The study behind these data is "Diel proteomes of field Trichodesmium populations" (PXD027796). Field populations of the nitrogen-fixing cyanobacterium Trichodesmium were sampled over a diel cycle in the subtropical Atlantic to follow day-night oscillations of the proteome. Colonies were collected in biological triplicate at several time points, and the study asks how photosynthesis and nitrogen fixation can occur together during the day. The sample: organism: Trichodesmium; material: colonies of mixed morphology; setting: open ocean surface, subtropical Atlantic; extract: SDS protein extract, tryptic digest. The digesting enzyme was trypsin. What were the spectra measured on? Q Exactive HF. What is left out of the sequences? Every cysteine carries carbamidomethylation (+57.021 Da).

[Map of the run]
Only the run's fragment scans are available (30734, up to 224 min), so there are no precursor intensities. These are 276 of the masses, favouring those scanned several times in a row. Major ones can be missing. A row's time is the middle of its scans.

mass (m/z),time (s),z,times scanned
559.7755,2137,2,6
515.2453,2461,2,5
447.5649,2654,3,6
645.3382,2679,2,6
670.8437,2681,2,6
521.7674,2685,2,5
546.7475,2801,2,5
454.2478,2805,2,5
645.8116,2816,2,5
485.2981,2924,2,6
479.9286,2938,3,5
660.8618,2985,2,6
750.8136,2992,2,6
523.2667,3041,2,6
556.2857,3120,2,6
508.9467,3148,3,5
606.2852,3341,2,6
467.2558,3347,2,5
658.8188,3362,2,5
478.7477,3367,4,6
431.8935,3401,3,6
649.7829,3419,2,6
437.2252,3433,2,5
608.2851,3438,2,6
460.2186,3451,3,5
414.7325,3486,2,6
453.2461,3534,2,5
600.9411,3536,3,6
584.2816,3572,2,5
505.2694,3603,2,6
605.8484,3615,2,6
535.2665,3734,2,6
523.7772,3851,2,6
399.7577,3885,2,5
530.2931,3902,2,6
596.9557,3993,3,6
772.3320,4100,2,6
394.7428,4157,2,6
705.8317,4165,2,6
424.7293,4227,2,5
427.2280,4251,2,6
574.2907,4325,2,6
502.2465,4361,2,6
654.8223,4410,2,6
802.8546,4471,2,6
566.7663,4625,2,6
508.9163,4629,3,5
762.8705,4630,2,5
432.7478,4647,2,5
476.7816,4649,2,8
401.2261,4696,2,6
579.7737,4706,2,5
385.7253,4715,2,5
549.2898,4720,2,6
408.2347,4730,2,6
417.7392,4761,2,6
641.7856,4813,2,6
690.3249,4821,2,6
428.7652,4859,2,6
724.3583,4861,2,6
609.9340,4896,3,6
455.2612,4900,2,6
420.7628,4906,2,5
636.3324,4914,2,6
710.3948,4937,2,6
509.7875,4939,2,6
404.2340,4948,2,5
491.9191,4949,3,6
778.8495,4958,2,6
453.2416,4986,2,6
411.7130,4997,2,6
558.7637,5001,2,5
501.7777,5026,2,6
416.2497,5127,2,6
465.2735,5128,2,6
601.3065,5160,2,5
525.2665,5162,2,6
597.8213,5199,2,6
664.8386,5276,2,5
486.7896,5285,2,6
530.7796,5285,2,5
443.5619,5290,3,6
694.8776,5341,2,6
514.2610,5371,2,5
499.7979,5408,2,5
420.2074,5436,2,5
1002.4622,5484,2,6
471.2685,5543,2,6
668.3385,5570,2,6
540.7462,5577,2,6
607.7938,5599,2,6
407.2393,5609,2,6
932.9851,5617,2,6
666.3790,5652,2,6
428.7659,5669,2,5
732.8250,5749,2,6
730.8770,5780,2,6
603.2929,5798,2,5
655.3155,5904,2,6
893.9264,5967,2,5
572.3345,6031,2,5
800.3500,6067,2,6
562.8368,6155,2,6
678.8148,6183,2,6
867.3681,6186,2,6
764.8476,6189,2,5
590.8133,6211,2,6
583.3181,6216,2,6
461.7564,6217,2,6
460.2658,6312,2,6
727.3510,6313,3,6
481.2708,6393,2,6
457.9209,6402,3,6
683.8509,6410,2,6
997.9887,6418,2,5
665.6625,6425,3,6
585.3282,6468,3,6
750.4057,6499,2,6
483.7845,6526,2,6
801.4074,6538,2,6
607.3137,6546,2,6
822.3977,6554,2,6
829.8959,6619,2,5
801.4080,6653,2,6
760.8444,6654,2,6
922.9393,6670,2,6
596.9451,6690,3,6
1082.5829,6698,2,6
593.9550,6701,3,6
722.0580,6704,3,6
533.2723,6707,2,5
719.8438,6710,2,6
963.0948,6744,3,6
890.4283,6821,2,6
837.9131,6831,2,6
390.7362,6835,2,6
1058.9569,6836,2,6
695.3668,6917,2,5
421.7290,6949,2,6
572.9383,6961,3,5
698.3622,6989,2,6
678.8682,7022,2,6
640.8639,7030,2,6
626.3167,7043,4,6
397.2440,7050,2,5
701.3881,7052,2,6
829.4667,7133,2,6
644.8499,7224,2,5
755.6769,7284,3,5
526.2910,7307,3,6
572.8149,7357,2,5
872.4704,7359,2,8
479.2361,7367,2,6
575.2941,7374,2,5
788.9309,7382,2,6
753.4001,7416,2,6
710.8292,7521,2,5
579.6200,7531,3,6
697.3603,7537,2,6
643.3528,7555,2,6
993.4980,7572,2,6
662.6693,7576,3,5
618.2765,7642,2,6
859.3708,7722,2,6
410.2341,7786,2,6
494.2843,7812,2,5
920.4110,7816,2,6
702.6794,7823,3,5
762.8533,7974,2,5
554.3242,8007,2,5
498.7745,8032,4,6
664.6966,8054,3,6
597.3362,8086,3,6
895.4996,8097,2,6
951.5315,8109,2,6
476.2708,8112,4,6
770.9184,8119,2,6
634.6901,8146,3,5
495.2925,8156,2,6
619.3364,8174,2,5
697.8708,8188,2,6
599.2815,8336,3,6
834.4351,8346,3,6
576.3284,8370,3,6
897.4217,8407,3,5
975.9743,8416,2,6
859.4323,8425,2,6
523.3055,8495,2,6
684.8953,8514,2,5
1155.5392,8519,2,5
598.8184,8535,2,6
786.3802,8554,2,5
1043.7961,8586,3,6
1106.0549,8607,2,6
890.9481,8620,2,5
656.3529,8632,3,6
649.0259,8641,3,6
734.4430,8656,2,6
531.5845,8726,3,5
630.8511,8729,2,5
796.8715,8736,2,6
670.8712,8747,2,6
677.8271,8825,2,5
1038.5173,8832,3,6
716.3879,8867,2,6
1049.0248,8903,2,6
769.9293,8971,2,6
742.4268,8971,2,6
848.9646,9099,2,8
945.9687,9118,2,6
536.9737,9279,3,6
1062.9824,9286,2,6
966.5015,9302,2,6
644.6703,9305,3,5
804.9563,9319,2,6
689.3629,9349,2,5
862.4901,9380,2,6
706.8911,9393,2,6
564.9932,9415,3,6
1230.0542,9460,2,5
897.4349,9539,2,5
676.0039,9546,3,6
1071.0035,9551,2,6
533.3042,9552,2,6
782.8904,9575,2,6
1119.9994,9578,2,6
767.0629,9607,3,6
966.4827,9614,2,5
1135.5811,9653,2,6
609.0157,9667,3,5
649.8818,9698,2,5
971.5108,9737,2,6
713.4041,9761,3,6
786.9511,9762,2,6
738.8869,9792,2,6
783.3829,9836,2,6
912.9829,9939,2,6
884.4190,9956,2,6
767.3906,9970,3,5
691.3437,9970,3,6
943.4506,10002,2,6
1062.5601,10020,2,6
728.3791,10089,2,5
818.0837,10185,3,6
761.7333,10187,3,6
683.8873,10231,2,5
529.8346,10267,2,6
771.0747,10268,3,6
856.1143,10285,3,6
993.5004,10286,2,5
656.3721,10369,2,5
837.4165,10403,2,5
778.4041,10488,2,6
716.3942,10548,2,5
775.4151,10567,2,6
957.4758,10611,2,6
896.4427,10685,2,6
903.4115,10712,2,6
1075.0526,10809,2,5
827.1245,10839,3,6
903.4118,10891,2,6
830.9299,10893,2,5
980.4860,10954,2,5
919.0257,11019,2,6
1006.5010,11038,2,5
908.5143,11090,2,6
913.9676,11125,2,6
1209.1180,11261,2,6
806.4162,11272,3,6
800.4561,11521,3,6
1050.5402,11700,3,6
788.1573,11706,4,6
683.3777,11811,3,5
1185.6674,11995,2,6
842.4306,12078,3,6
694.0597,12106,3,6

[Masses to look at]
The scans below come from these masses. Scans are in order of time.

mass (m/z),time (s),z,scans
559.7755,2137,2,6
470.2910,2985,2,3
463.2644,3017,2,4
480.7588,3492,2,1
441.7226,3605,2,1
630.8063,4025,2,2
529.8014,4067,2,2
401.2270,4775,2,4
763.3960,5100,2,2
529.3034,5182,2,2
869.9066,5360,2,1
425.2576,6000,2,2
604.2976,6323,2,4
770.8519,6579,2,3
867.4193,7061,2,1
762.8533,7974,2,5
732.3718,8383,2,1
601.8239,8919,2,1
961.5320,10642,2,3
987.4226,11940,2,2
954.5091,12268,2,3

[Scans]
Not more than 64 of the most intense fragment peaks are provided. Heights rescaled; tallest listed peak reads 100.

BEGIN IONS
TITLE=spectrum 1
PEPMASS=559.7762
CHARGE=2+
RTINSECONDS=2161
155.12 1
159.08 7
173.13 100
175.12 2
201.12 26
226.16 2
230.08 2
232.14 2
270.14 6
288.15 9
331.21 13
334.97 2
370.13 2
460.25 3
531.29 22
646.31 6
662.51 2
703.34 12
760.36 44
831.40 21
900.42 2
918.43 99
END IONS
Fragment matches: 159.08 = internal SA, 173.13 = a2, 175.12 = y1, 201.12 = b2, 230.08 = internal GGD, 232.14 = y2, 270.14 = b3-18, 288.15 = b3, 331.21 = y3, 460.25 = y4, 531.29 = y5, 703.34 = y7, 760.36 = y8, 831.40 = y9, 900.42 = y10-18, 918.43 = y10
Rank 1: TVSAGGDAEVGR 0.99

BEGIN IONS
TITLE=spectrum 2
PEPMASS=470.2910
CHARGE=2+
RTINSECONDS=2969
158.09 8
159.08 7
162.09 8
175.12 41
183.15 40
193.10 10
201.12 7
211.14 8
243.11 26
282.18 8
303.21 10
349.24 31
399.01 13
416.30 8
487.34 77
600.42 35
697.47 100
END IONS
Fragment matches: 158.09 = y1-17, 175.12 = y1, 183.15 = internal PI-28, 211.14 = internal PI, 243.11 = b3, 282.18 = internal PIA, 303.21 = y2, 349.24 = y6^2, 416.30 = y3, 487.34 = y4, 600.42 = y5, 697.47 = y6
Rank 1: GANPIALKR 0.50; or GANPIAIKR 0.50

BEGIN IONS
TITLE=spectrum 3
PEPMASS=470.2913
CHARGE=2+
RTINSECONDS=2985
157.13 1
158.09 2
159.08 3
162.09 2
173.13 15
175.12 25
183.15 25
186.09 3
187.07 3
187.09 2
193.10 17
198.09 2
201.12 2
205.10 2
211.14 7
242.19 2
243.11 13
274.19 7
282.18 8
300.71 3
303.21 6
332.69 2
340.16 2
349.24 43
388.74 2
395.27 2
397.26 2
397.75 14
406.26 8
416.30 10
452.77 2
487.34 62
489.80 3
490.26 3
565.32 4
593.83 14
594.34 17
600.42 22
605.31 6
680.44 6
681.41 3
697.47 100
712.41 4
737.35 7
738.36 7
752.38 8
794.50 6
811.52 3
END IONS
Fragment matches: 158.09 = y1-17, 175.12 = y1, 183.15 = internal PI-28, 186.09 = internal AN, 211.14 = internal PI, 242.19 = internal LK, 243.11 = b3, 282.18 = internal PIA, 300.71 = y5^2, 303.21 = y2, 340.16 = b4, 349.24 = y6^2, 395.27 = internal PIAL, 397.75 = y7-17^2, 406.26 = y7^2, 416.30 = y3, 487.34 = y4, 600.42 = y5, 680.44 = y6-17, 697.47 = y6, 811.52 = y7
Rank 1: GANPIALKR 0.50; or GANPIAIKR 0.50

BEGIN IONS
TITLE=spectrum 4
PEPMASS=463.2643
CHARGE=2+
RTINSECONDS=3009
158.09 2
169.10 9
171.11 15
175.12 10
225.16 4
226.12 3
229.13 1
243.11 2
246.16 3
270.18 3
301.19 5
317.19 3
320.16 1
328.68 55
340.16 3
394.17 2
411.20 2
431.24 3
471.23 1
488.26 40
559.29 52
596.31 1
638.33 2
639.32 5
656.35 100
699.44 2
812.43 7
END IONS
Fragment matches: 158.09 = y1-17, 169.10 = internal PA, 171.11 = b2, 175.12 = y1, 226.12 = internal PAG, 229.13 = y2-17, 243.11 = internal AGN, 246.16 = y2, 270.18 = b3, 317.19 = y3, 320.16 = y7-17^2, 328.68 = y7^2, 340.16 = internal PAGN, 411.20 = internal PAGNA, 431.24 = y4, 471.23 = y5-17, 488.26 = y5, 559.29 = y6, 639.32 = y7-17, 656.35 = y7, 812.43 = y9
Rank 1: LGVPAGNAAR 0.99

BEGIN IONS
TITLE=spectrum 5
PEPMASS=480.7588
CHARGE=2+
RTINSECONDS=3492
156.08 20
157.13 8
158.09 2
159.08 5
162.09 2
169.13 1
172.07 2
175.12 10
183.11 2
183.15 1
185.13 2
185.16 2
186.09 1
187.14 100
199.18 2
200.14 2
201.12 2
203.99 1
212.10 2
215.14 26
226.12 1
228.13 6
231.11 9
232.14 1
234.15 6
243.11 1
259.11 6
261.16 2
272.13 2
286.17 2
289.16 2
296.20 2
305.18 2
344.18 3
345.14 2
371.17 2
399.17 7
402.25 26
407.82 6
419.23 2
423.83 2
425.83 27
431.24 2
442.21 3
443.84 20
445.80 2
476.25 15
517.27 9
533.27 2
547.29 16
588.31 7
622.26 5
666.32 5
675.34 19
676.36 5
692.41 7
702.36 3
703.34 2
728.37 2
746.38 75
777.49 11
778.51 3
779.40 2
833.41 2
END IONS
Fragment matches: 157.13 = internal IA-28, 158.09 = y1-17, 159.08 = internal AS, 175.12 = y1, 185.13 = internal IA, 187.14 = a2, 215.14 = b2, 228.13 = internal LGG, 232.14 = y2, 272.13 = y3-17, 286.17 = b3, 289.16 = y3, 345.14 = internal ASAD, 402.25 = y4, 517.27 = y5, 588.31 = y6, 675.34 = y7, 728.37 = y8-18, 746.38 = y8
Rank 1: TIASADLGGR 0.99

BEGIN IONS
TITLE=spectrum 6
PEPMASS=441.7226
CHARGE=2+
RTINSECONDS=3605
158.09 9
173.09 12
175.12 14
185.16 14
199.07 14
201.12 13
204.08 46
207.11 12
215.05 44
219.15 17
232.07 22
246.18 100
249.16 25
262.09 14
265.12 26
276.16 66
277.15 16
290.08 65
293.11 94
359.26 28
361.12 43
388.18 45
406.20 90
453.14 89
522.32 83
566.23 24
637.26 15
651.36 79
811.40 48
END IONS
Fragment matches: 204.08 = a2, 232.07 = b2, 246.18 = y2, 359.26 = y3, 361.12 = b3, 406.20 = y6^2, 453.14 = internal CEY, 522.32 = y4, 566.23 = internal CEYL, 637.26 = b5, 651.36 = y5, 811.40 = y6
Rank 1: ACEYLVK 0.99

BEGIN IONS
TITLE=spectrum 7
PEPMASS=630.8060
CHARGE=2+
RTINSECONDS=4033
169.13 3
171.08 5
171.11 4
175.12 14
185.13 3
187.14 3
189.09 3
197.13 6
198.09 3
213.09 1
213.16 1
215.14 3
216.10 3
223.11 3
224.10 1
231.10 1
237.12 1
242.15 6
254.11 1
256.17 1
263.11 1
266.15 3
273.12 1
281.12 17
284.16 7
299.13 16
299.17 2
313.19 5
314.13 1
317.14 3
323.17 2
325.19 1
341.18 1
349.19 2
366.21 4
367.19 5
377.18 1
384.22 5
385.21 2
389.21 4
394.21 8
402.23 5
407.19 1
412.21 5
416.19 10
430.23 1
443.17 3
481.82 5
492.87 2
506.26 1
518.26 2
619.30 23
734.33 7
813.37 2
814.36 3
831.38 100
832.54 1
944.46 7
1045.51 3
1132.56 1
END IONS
Fragment matches: 171.08 = internal ST-18, 175.12 = y1, 187.14 = internal TL-28, 189.09 = internal ST, 197.13 = internal TL-18, 198.09 = b3-18, 213.09 = internal PD, 215.14 = internal TL, 216.10 = b3, 231.10 = internal TE, 273.12 = y2-17, 299.13 = b4-18, 314.13 = internal PDT, 317.14 = b4, 389.21 = y3, 402.23 = a5, 407.19 = y7-18^2, 416.19 = y7^2, 430.23 = b5, 443.17 = internal PDTE, 518.26 = y4, 619.30 = y5, 734.33 = y6, 813.37 = y7-18, 814.36 = y7-17, 831.38 = y7, 944.46 = y8, 1045.51 = y9
Rank 1: GASTLPDTEVDR 0.99

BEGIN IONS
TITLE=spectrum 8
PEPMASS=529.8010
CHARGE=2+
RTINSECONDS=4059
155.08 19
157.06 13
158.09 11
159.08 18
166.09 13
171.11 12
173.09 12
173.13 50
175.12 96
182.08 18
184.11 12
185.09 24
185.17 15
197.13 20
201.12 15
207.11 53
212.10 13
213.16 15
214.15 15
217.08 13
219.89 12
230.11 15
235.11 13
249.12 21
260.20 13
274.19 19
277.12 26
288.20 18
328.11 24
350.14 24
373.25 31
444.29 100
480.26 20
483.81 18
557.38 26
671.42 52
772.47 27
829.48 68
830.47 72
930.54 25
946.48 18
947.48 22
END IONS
Fragment matches: 155.08 = internal AT-18, 158.09 = y1-17, 159.08 = internal TG, 171.11 = internal AV, 173.09 = internal AT, 175.12 = y1, 212.10 = b3-18, 230.11 = b3, 274.19 = y2, 373.25 = y3, 444.29 = y4, 557.38 = y5, 671.42 = y6, 772.47 = y7, 829.48 = y8, 930.54 = y9
Rank 1: GATGTNLAVVR 0.99

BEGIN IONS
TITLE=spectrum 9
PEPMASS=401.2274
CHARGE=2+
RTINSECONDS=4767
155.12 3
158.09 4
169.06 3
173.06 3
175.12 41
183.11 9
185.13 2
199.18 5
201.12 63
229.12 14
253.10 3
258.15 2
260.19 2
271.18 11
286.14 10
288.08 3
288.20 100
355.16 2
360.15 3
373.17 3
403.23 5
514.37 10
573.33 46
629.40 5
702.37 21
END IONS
Fragment matches: 158.09 = y1-17, 175.12 = y1, 201.12 = a2, 229.12 = b2, 258.15 = a3, 271.18 = y2-17, 286.14 = b3, 288.20 = y2, 403.23 = y3, 573.33 = y5, 702.37 = y6
Rank 1: VEGIDLR 0.99

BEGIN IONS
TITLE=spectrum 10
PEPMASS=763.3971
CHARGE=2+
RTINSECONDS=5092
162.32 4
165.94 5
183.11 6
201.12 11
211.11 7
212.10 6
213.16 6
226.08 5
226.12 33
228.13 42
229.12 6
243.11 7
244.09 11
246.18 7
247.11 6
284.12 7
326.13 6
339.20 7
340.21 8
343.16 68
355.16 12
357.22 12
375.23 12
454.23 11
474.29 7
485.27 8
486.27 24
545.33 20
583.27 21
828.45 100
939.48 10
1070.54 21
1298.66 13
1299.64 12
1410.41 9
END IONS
Fragment matches: 201.12 = internal DL-28, 211.11 = b2-17, 226.12 = internal QP, 228.13 = b2, 229.12 = internal DL, 243.11 = internal NQ, 244.09 = internal QD, 246.18 = y2, 284.12 = internal PAD, 326.13 = b3-17, 343.16 = b3, 355.16 = internal PADA, 357.22 = y3-18, 375.23 = y3, 454.23 = internal PADAV, 474.29 = y4, 545.33 = y5, 583.27 = internal PADAVE, 828.45 = y8, 939.48 = y9-17, 1070.54 = y10, 1298.66 = y12
Rank 1: VQDLNQPADAVEVK 0.99

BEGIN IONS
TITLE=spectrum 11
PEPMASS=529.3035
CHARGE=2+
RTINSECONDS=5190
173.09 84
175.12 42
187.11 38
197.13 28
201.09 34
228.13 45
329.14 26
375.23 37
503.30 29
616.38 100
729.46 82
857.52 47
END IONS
Fragment matches: 173.09 = a2, 175.12 = y1, 201.09 = b2, 329.14 = b3, 375.23 = y3, 503.30 = y4, 616.38 = y5, 729.46 = y6, 857.52 = y7
Rank 1: AEQLLQTVR 0.99

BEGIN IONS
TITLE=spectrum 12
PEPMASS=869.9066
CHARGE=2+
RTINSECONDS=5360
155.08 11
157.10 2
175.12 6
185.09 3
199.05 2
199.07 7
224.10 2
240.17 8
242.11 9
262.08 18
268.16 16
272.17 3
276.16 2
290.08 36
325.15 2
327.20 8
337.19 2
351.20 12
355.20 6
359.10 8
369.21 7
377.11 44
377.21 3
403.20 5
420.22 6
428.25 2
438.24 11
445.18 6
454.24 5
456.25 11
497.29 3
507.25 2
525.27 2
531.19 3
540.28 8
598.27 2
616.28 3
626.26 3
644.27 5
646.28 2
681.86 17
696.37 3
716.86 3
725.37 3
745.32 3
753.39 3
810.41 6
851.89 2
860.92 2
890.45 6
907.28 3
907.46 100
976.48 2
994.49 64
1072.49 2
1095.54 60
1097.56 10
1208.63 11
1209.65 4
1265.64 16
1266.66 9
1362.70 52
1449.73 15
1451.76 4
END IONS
Fragment matches: 155.08 = internal PG, 157.10 = internal GV, 175.12 = y1, 185.09 = internal SP, 224.10 = internal SPG-18, 242.11 = internal SPG, 262.08 = a2, 268.16 = internal PGL, 276.16 = y2, 290.08 = b2, 355.20 = internal SPGL, 359.10 = b3-18, 369.21 = internal PGLT, 377.11 = b3, 377.21 = y3, 454.24 = y9^2, 456.25 = internal PGLTS, 531.19 = b5, 540.28 = y4, 626.26 = b6-18, 644.27 = b6, 681.86 = y14^2, 696.37 = y6, 716.86 = y15-17^2, 725.37 = y15^2, 745.32 = b7, 753.39 = y7, 810.41 = y8, 890.45 = y9-17, 907.46 = y9, 976.48 = y10-18, 994.49 = y10, 1095.54 = y11, 1208.63 = y12, 1265.64 = y13, 1362.70 = y14, 1449.73 = y15
Rank 1: CESPGLTSPGGGVYTTR 0.99

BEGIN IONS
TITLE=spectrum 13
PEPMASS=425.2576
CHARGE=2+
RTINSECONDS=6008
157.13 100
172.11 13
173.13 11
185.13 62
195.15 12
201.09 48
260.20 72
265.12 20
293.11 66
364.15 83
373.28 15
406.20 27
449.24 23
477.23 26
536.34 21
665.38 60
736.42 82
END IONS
Fragment matches: 157.13 = a2, 185.13 = b2, 201.09 = internal AE, 260.20 = y2, 265.12 = internal EY-28, 293.11 = internal EY, 364.15 = internal AEY, 373.28 = y3, 406.20 = internal EYI, 449.24 = a4, 477.23 = b4, 536.34 = y4, 665.38 = y5, 736.42 = y6
Rank 1: LAEYILK 0.99

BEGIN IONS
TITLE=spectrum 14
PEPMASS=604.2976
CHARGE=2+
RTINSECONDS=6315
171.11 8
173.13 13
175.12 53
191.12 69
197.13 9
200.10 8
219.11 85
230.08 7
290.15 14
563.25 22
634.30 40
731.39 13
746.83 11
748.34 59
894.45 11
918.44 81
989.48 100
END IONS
Fragment matches: 171.11 = internal GL, 175.12 = y1, 191.12 = a2, 200.10 = internal AAG, 219.11 = b2, 290.15 = b3, 563.25 = y4, 634.30 = y5, 748.34 = y6, 918.44 = b9, 989.48 = y9
Rank 1: FAAGLNACLDR 0.99

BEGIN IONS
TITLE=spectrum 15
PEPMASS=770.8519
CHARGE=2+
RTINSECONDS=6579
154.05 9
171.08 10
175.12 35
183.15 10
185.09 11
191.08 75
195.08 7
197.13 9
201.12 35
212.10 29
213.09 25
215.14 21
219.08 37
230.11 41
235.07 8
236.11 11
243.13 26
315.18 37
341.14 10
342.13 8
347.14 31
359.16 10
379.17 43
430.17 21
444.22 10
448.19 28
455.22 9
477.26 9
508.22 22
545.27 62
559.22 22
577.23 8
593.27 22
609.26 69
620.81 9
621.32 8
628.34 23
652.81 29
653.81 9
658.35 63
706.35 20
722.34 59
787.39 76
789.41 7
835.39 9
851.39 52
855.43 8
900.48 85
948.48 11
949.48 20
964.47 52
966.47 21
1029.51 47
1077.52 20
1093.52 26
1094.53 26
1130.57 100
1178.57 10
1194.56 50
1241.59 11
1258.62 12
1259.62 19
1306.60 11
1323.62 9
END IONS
Fragment matches: 175.12 = y1, 191.08 = a2, 219.08 = b2, 315.18 = y3-64, 341.14 = internal QTE-18, 347.14 = b3, 359.16 = internal QTE, 379.17 = y3, 430.17 = b4-18, 444.22 = y4-64, 448.19 = b4, 508.22 = y4, 545.27 = y5-64, 559.22 = b5-18, 577.23 = b5, 609.26 = y5, 652.81 = y11-18^2, 658.35 = y6-64, 722.34 = y6, 787.39 = y7-64, 851.39 = y7, 900.48 = y8-64, 964.47 = y8, 1093.52 = y9, 1094.53 = y9 13C, 1130.57 = y10-64, 1194.56 = y10, 1258.62 = y11-64
Rank 1: SMQTELEITEGM[Oxidation]R 0.99

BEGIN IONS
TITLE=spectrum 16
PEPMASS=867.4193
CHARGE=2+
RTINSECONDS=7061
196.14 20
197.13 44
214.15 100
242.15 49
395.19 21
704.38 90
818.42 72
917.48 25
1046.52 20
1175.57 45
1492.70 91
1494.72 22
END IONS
Fragment matches: 214.15 = a2, 242.15 = b2, 704.38 = y6, 818.42 = y7, 917.48 = y8, 1046.52 = y9, 1175.57 = y10, 1492.70 = y13
Rank 1: QISTEEEVNPM[Oxidation]TLAR 0.90

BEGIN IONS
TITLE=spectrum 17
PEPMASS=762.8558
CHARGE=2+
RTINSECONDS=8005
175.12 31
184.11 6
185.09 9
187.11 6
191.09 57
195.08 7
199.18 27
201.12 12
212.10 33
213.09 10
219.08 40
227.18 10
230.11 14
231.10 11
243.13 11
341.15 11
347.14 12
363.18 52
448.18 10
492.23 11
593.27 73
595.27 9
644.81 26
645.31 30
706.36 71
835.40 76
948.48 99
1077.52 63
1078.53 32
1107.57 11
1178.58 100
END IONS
Compared with scan 15, the neutral mass is about 15.99 Da lighter. Recurring here: scan 15's b2, b3, b4 and y1. Shifted by that mass: that scan's y3 to 363.18, y4 to 492.23, y5 to 593.27, y6 to 706.36, y7 to 835.40.
Fragment matches: 175.12 = y1, 191.09 = a2, 212.10 = internal QT-18, 213.09 = internal TE-18, 219.08 = b2, 230.11 = internal QT, 231.10 = internal TE, 243.13 = internal EL, 347.14 = b3, 363.18 = y3, 448.18 = b4, 492.23 = y4, 593.27 = y5, 644.81 = y11-18^2, 645.31 = y11-17^2, 706.36 = y6, 835.40 = y7, 948.48 = y8, 1077.52 = y9, 1178.58 = y10
Rank 1: SMQTELEITEGMR 0.99

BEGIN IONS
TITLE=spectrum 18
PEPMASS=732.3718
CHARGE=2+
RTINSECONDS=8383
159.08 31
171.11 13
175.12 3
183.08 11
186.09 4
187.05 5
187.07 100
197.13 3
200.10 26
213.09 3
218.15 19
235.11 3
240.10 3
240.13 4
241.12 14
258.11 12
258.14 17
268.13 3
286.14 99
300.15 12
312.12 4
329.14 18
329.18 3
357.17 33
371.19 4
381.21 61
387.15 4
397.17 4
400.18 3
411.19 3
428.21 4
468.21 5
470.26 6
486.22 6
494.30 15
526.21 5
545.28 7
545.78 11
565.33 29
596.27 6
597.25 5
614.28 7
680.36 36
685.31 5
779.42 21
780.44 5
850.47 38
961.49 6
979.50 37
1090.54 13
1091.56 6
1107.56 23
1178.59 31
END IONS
Fragment matches: 159.08 = a2, 171.11 = internal AV, 187.07 = b2, 200.10 = internal AQ, 218.15 = y2, 235.11 = internal YA, 240.10 = internal QE-18, 258.11 = internal QE, 258.14 = a3, 268.13 = b3-18, 286.14 = b3, 300.15 = internal EAV, 329.14 = internal AQE, 329.18 = a4, 357.17 = b4, 381.21 = y3, 400.18 = internal AQEA, 428.21 = internal VAQE, 468.21 = b5-17, 494.30 = y4, 545.28 = y10-18^2, 545.78 = y10-17^2, 565.33 = y5, 596.27 = b6-18, 597.25 = b6-17, 614.28 = b6, 680.36 = y6, 685.31 = b7, 779.42 = y7, 850.47 = y8, 961.49 = y9-18, 979.50 = y9, 1090.54 = y10-17, 1107.56 = y10, 1178.59 = y11
Rank 1: DAVAQEAVDAIYAK 0.99

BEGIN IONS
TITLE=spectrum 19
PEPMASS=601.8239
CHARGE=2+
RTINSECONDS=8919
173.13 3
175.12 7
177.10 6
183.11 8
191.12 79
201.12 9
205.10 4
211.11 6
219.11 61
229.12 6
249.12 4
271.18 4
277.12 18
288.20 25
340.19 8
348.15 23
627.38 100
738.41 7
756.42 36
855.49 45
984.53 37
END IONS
Fragment matches: 175.12 = y1, 191.12 = a2, 201.12 = internal EV-28, 211.11 = internal EV-18, 219.11 = b2, 229.12 = internal EV, 249.12 = internal FE-28, 271.18 = y2-17, 277.12 = internal FE, 288.20 = y2, 340.19 = internal EPL, 348.15 = b3, 627.38 = y5, 738.41 = y6-18, 756.42 = y6, 855.49 = y7, 984.53 = y8
Rank 1: AFEVEPLELR 0.99

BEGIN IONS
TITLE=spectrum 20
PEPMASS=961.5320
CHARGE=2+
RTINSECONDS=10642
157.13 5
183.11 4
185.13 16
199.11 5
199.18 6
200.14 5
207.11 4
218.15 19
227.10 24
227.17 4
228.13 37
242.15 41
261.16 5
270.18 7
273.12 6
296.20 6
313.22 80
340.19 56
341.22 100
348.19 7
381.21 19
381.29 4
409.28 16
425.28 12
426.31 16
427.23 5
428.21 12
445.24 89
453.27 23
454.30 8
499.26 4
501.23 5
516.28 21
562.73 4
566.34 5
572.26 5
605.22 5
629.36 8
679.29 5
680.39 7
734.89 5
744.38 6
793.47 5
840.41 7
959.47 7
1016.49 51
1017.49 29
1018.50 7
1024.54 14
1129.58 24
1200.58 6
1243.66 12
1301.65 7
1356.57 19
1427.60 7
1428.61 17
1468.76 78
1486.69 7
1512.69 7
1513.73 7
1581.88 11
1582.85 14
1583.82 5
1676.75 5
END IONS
Fragment matches: 157.13 = a2, 185.13 = b2, 199.11 = internal PE-28, 199.18 = internal LI-28, 227.10 = internal PE, 227.17 = internal LI, 228.13 = internal AGV, 242.15 = b3, 261.16 = y2, 270.18 = internal GVL, 273.12 = internal GGSA, 313.22 = a4, 340.19 = internal LPE, 341.22 = b4, 348.19 = y3, 426.31 = a5, 427.23 = y4-18, 428.21 = y4-17, 445.24 = y4, 453.27 = internal LPEL, 454.30 = b5, 516.28 = y5, 629.36 = y6, 680.39 = b7, 734.89 = y15^2, 744.38 = y7, 793.47 = b8, 959.47 = y10, 1016.49 = y11, 1129.58 = y12, 1468.76 = y15
Rank 1: IAGVLPELIGGSADLAPSNK 0.99

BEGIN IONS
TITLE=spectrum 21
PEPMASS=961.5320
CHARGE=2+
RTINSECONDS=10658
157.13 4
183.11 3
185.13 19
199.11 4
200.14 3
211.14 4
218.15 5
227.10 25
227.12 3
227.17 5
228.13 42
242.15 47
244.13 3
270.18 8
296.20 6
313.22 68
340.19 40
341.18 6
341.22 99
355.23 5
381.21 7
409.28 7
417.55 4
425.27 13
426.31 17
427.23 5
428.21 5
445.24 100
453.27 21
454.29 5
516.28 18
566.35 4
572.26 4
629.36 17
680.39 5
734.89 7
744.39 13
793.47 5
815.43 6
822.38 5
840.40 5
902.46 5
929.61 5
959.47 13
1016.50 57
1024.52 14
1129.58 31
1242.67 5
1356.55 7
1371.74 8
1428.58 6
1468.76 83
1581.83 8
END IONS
The same precursor as scan 20 and at about the same time. Shared peaks include that scan's y5, y6, y7, y10, y11, y12, y15 and y15^2.
Fragment matches: 157.13 = a2, 185.13 = b2, 199.11 = internal PE-28, 211.14 = internal LP, 227.10 = internal PE, 227.17 = internal LI, 228.13 = internal AGV, 242.15 = b3, 244.13 = y2-17, 270.18 = internal GVL, 313.22 = a4, 340.19 = internal LPE, 341.22 = b4, 426.31 = a5, 427.23 = y4-18, 428.21 = y4-17, 445.24 = y4, 453.27 = internal LPEL, 454.29 = b5, 516.28 = y5, 629.36 = y6, 680.39 = b7, 734.89 = y15^2, 744.39 = y7, 793.47 = b8, 815.43 = y8, 902.46 = y9, 959.47 = y10, 1016.50 = y11, 1129.58 = y12, 1242.67 = y13, 1468.76 = y15, 1581.83 = y16
Rank 1: IAGVLPELIGGSADLAPSNK 0.99

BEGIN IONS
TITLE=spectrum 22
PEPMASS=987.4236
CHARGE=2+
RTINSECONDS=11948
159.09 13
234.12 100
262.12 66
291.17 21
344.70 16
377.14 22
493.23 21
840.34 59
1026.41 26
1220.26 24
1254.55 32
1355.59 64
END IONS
Fragment matches: 159.09 = W immonium, 234.12 = a2, 262.12 = b2, 377.14 = b3, 840.34 = y8, 1026.41 = y9, 1254.55 = y11, 1355.59 = y12
Rank 1: NFDELTDLWGEM[Oxidation]SDSAK 0.90

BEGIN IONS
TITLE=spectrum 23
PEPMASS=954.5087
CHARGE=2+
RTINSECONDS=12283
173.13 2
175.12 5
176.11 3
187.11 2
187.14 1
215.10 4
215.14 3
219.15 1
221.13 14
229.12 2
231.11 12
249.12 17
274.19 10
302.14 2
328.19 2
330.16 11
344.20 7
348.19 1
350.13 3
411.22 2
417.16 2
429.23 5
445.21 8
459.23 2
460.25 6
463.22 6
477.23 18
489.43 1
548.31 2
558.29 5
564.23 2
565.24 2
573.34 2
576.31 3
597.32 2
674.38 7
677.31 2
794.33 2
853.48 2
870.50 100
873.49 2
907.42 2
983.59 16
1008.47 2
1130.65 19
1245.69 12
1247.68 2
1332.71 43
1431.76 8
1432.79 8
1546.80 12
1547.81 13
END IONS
Fragment matches: 175.12 = y1, 187.11 = internal VS, 187.14 = internal TI-28, 215.10 = internal DV, 215.14 = internal TI, 221.13 = a2, 229.12 = internal ID, 231.11 = b2-18, 249.12 = b2, 274.19 = y2, 302.14 = internal DVS, 328.19 = internal IDV, 330.16 = internal TID, 344.20 = b3-18, 350.13 = internal SDF, 417.16 = internal DVSD, 429.23 = internal TIDV, 459.23 = b4-18, 460.25 = y4, 463.22 = internal SDFI, 477.23 = b4, 548.31 = a5, 558.29 = b5-18, 573.34 = y5, 576.31 = b5, 597.32 = internal PVTLGE, 674.38 = y6, 853.48 = y8-17, 870.50 = y8, 907.42 = b8-18, 983.59 = y9, 1130.65 = y10, 1245.69 = y11, 1332.71 = y12, 1546.80 = y14, 1547.81 = y14 13C
Rank 1: FTIDVSDFIPVTLGEVR 0.99

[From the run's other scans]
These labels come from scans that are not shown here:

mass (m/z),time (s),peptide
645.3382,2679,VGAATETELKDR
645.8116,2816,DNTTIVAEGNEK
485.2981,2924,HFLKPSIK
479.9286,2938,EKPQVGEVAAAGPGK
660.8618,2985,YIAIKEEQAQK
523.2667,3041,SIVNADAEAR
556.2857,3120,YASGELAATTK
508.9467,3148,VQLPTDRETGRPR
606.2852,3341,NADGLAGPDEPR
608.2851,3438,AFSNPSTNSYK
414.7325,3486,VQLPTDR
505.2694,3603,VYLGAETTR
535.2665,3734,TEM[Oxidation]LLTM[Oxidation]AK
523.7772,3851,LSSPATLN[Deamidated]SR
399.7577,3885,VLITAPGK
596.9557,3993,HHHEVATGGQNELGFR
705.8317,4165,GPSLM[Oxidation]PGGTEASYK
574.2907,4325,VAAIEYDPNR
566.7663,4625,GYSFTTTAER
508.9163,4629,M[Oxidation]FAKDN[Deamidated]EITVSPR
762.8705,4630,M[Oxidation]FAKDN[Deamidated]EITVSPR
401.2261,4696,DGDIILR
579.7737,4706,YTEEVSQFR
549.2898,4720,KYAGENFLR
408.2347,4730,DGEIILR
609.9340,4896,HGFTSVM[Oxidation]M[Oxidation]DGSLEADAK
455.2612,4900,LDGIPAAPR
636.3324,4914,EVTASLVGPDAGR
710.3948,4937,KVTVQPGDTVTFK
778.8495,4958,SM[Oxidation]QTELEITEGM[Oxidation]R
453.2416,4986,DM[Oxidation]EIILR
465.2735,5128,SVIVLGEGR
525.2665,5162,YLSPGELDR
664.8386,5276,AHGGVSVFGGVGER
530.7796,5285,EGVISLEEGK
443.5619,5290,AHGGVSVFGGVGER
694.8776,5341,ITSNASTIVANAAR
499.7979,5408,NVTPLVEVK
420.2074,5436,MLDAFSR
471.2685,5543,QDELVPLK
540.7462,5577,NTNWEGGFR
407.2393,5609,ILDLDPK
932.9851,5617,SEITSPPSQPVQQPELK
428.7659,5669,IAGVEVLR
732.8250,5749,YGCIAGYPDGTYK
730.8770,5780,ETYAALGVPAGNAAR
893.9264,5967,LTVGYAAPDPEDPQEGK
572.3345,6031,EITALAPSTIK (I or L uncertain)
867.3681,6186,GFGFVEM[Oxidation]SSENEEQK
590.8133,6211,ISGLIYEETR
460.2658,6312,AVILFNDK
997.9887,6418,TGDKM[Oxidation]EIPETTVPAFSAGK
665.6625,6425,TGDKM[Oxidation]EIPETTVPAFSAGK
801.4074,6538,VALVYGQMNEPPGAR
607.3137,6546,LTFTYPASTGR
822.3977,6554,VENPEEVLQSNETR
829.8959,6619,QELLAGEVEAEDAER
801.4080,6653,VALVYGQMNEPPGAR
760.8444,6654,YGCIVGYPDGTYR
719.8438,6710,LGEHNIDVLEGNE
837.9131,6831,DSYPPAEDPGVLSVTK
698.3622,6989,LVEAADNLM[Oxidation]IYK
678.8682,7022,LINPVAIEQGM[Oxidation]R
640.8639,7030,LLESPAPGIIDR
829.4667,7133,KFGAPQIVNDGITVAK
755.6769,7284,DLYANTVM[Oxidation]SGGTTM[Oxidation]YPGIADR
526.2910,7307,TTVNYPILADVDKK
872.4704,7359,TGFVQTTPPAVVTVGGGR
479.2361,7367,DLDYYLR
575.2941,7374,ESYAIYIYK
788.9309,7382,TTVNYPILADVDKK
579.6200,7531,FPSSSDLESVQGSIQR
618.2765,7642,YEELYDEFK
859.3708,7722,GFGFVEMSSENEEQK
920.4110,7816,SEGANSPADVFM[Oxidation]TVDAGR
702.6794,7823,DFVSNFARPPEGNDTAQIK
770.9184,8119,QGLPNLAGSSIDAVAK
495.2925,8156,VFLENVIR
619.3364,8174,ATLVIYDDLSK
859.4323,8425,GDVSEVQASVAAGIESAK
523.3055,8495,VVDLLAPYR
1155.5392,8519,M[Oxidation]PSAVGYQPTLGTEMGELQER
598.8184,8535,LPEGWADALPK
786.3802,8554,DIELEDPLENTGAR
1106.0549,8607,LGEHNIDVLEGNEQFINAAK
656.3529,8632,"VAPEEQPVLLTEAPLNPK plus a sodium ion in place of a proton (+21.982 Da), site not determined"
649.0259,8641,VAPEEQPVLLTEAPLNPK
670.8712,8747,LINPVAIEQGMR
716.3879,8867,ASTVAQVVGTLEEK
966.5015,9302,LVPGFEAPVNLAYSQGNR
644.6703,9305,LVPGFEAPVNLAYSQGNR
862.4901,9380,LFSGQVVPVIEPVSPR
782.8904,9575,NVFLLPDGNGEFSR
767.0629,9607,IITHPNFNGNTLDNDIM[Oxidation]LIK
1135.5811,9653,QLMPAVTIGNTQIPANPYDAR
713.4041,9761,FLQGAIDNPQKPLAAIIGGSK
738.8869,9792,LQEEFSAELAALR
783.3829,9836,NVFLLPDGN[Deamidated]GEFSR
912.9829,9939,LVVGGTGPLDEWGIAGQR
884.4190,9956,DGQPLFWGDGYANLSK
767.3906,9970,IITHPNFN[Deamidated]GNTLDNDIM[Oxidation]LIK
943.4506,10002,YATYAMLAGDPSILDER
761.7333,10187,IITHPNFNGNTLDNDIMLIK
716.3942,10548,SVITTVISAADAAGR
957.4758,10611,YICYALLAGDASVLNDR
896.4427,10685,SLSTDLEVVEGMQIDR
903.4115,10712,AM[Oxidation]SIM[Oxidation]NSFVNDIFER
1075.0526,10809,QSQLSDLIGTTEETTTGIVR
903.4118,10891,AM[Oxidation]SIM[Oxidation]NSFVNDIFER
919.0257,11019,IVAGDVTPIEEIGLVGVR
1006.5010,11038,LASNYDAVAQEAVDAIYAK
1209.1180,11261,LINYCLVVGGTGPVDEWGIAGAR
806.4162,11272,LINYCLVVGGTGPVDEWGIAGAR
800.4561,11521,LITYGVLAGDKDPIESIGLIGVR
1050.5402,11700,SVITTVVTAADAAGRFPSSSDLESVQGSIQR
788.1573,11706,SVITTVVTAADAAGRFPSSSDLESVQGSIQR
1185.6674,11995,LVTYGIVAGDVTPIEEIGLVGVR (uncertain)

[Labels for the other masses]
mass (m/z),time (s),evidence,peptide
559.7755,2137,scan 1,TVSAGGDAEVGR
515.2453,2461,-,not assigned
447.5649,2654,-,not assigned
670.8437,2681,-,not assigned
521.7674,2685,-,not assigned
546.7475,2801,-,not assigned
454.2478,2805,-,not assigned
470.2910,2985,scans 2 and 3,GANPIALKR (I or L uncertain)
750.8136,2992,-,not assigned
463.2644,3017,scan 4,LGVPAGNAAR
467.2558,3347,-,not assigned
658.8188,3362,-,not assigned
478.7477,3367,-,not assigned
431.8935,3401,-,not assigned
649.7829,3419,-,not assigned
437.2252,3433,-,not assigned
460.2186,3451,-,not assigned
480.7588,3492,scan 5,TIASADLGGR
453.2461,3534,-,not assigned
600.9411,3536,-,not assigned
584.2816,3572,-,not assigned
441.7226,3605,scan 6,ACEYLVK
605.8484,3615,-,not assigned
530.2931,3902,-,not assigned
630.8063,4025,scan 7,GASTLPDTEVDR
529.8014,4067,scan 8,GATGTNLAVVR
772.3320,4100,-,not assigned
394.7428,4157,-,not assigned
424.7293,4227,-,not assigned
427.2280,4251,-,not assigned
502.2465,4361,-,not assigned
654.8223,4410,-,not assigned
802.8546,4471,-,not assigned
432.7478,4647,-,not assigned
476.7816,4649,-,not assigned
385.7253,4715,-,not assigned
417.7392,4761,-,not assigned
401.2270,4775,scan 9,VEGIDLR
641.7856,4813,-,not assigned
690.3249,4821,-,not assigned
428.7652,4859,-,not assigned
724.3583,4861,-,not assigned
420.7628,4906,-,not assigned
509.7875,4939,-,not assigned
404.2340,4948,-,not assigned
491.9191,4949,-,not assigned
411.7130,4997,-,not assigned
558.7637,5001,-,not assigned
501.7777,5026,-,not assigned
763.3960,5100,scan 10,VQDLNQPADAVEVK
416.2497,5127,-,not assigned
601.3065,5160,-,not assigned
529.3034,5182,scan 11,AEQLLQTVR
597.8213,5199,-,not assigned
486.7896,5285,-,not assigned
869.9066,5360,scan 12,CESPGLTSPGGGVYTTR
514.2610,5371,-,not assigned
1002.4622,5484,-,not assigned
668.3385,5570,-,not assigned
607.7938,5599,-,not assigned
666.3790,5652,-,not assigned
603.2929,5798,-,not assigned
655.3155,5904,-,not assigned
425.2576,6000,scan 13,LAEYILK
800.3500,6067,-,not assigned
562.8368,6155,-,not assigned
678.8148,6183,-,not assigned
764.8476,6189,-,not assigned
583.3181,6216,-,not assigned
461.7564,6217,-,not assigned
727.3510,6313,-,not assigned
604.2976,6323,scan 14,FAAGLNACLDR
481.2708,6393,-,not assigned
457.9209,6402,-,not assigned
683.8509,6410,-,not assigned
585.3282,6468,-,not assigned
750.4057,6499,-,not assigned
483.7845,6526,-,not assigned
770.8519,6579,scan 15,SMQTELEITEGM[Oxidation]R
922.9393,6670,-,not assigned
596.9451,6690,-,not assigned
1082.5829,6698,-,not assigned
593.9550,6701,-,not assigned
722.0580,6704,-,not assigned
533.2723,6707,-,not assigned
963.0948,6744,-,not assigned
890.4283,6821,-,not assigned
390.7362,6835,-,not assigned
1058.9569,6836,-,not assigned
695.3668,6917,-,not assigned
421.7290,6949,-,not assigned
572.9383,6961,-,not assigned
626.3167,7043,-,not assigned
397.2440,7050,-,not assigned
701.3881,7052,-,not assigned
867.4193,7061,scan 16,QISTEEEVNPM[Oxidation]TLAR
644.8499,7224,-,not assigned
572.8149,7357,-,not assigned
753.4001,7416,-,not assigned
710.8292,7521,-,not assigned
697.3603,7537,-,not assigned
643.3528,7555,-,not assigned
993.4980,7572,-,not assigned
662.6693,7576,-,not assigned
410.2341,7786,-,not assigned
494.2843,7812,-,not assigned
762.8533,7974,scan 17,SMQTELEITEGMR
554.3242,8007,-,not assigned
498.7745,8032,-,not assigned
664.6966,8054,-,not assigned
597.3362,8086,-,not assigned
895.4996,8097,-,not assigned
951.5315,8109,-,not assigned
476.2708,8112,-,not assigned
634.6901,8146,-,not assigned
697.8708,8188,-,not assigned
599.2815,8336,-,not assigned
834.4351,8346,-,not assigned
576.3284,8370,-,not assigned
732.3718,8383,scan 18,DAVAQEAVDAIYAK
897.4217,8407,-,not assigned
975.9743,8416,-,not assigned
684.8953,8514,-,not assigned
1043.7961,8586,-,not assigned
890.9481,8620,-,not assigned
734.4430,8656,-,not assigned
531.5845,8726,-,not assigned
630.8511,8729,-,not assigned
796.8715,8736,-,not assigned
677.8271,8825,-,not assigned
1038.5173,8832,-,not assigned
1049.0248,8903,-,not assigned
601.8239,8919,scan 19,AFEVEPLELR
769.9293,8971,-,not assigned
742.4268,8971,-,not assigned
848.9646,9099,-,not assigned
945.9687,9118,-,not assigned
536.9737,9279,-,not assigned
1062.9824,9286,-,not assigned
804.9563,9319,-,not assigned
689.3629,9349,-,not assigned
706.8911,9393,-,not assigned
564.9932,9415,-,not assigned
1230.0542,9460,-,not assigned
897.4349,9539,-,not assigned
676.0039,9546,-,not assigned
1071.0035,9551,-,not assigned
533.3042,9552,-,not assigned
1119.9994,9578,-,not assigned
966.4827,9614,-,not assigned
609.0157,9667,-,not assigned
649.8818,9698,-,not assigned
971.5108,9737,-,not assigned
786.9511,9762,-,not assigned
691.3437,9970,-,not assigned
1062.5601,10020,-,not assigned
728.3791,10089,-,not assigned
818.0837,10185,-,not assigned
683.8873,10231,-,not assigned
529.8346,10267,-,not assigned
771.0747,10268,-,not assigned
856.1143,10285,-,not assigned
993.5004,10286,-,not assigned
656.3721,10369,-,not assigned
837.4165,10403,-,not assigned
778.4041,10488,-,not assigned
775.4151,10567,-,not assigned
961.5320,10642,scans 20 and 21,IAGVLPELIGGSADLAPSNK
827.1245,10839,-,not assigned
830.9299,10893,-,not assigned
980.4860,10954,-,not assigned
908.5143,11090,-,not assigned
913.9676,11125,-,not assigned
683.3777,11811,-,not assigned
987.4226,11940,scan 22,NFDELTDLWGEM[Oxidation]SDSAK
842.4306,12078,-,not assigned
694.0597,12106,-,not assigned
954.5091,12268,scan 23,FTIDVSDFIPVTLGEVR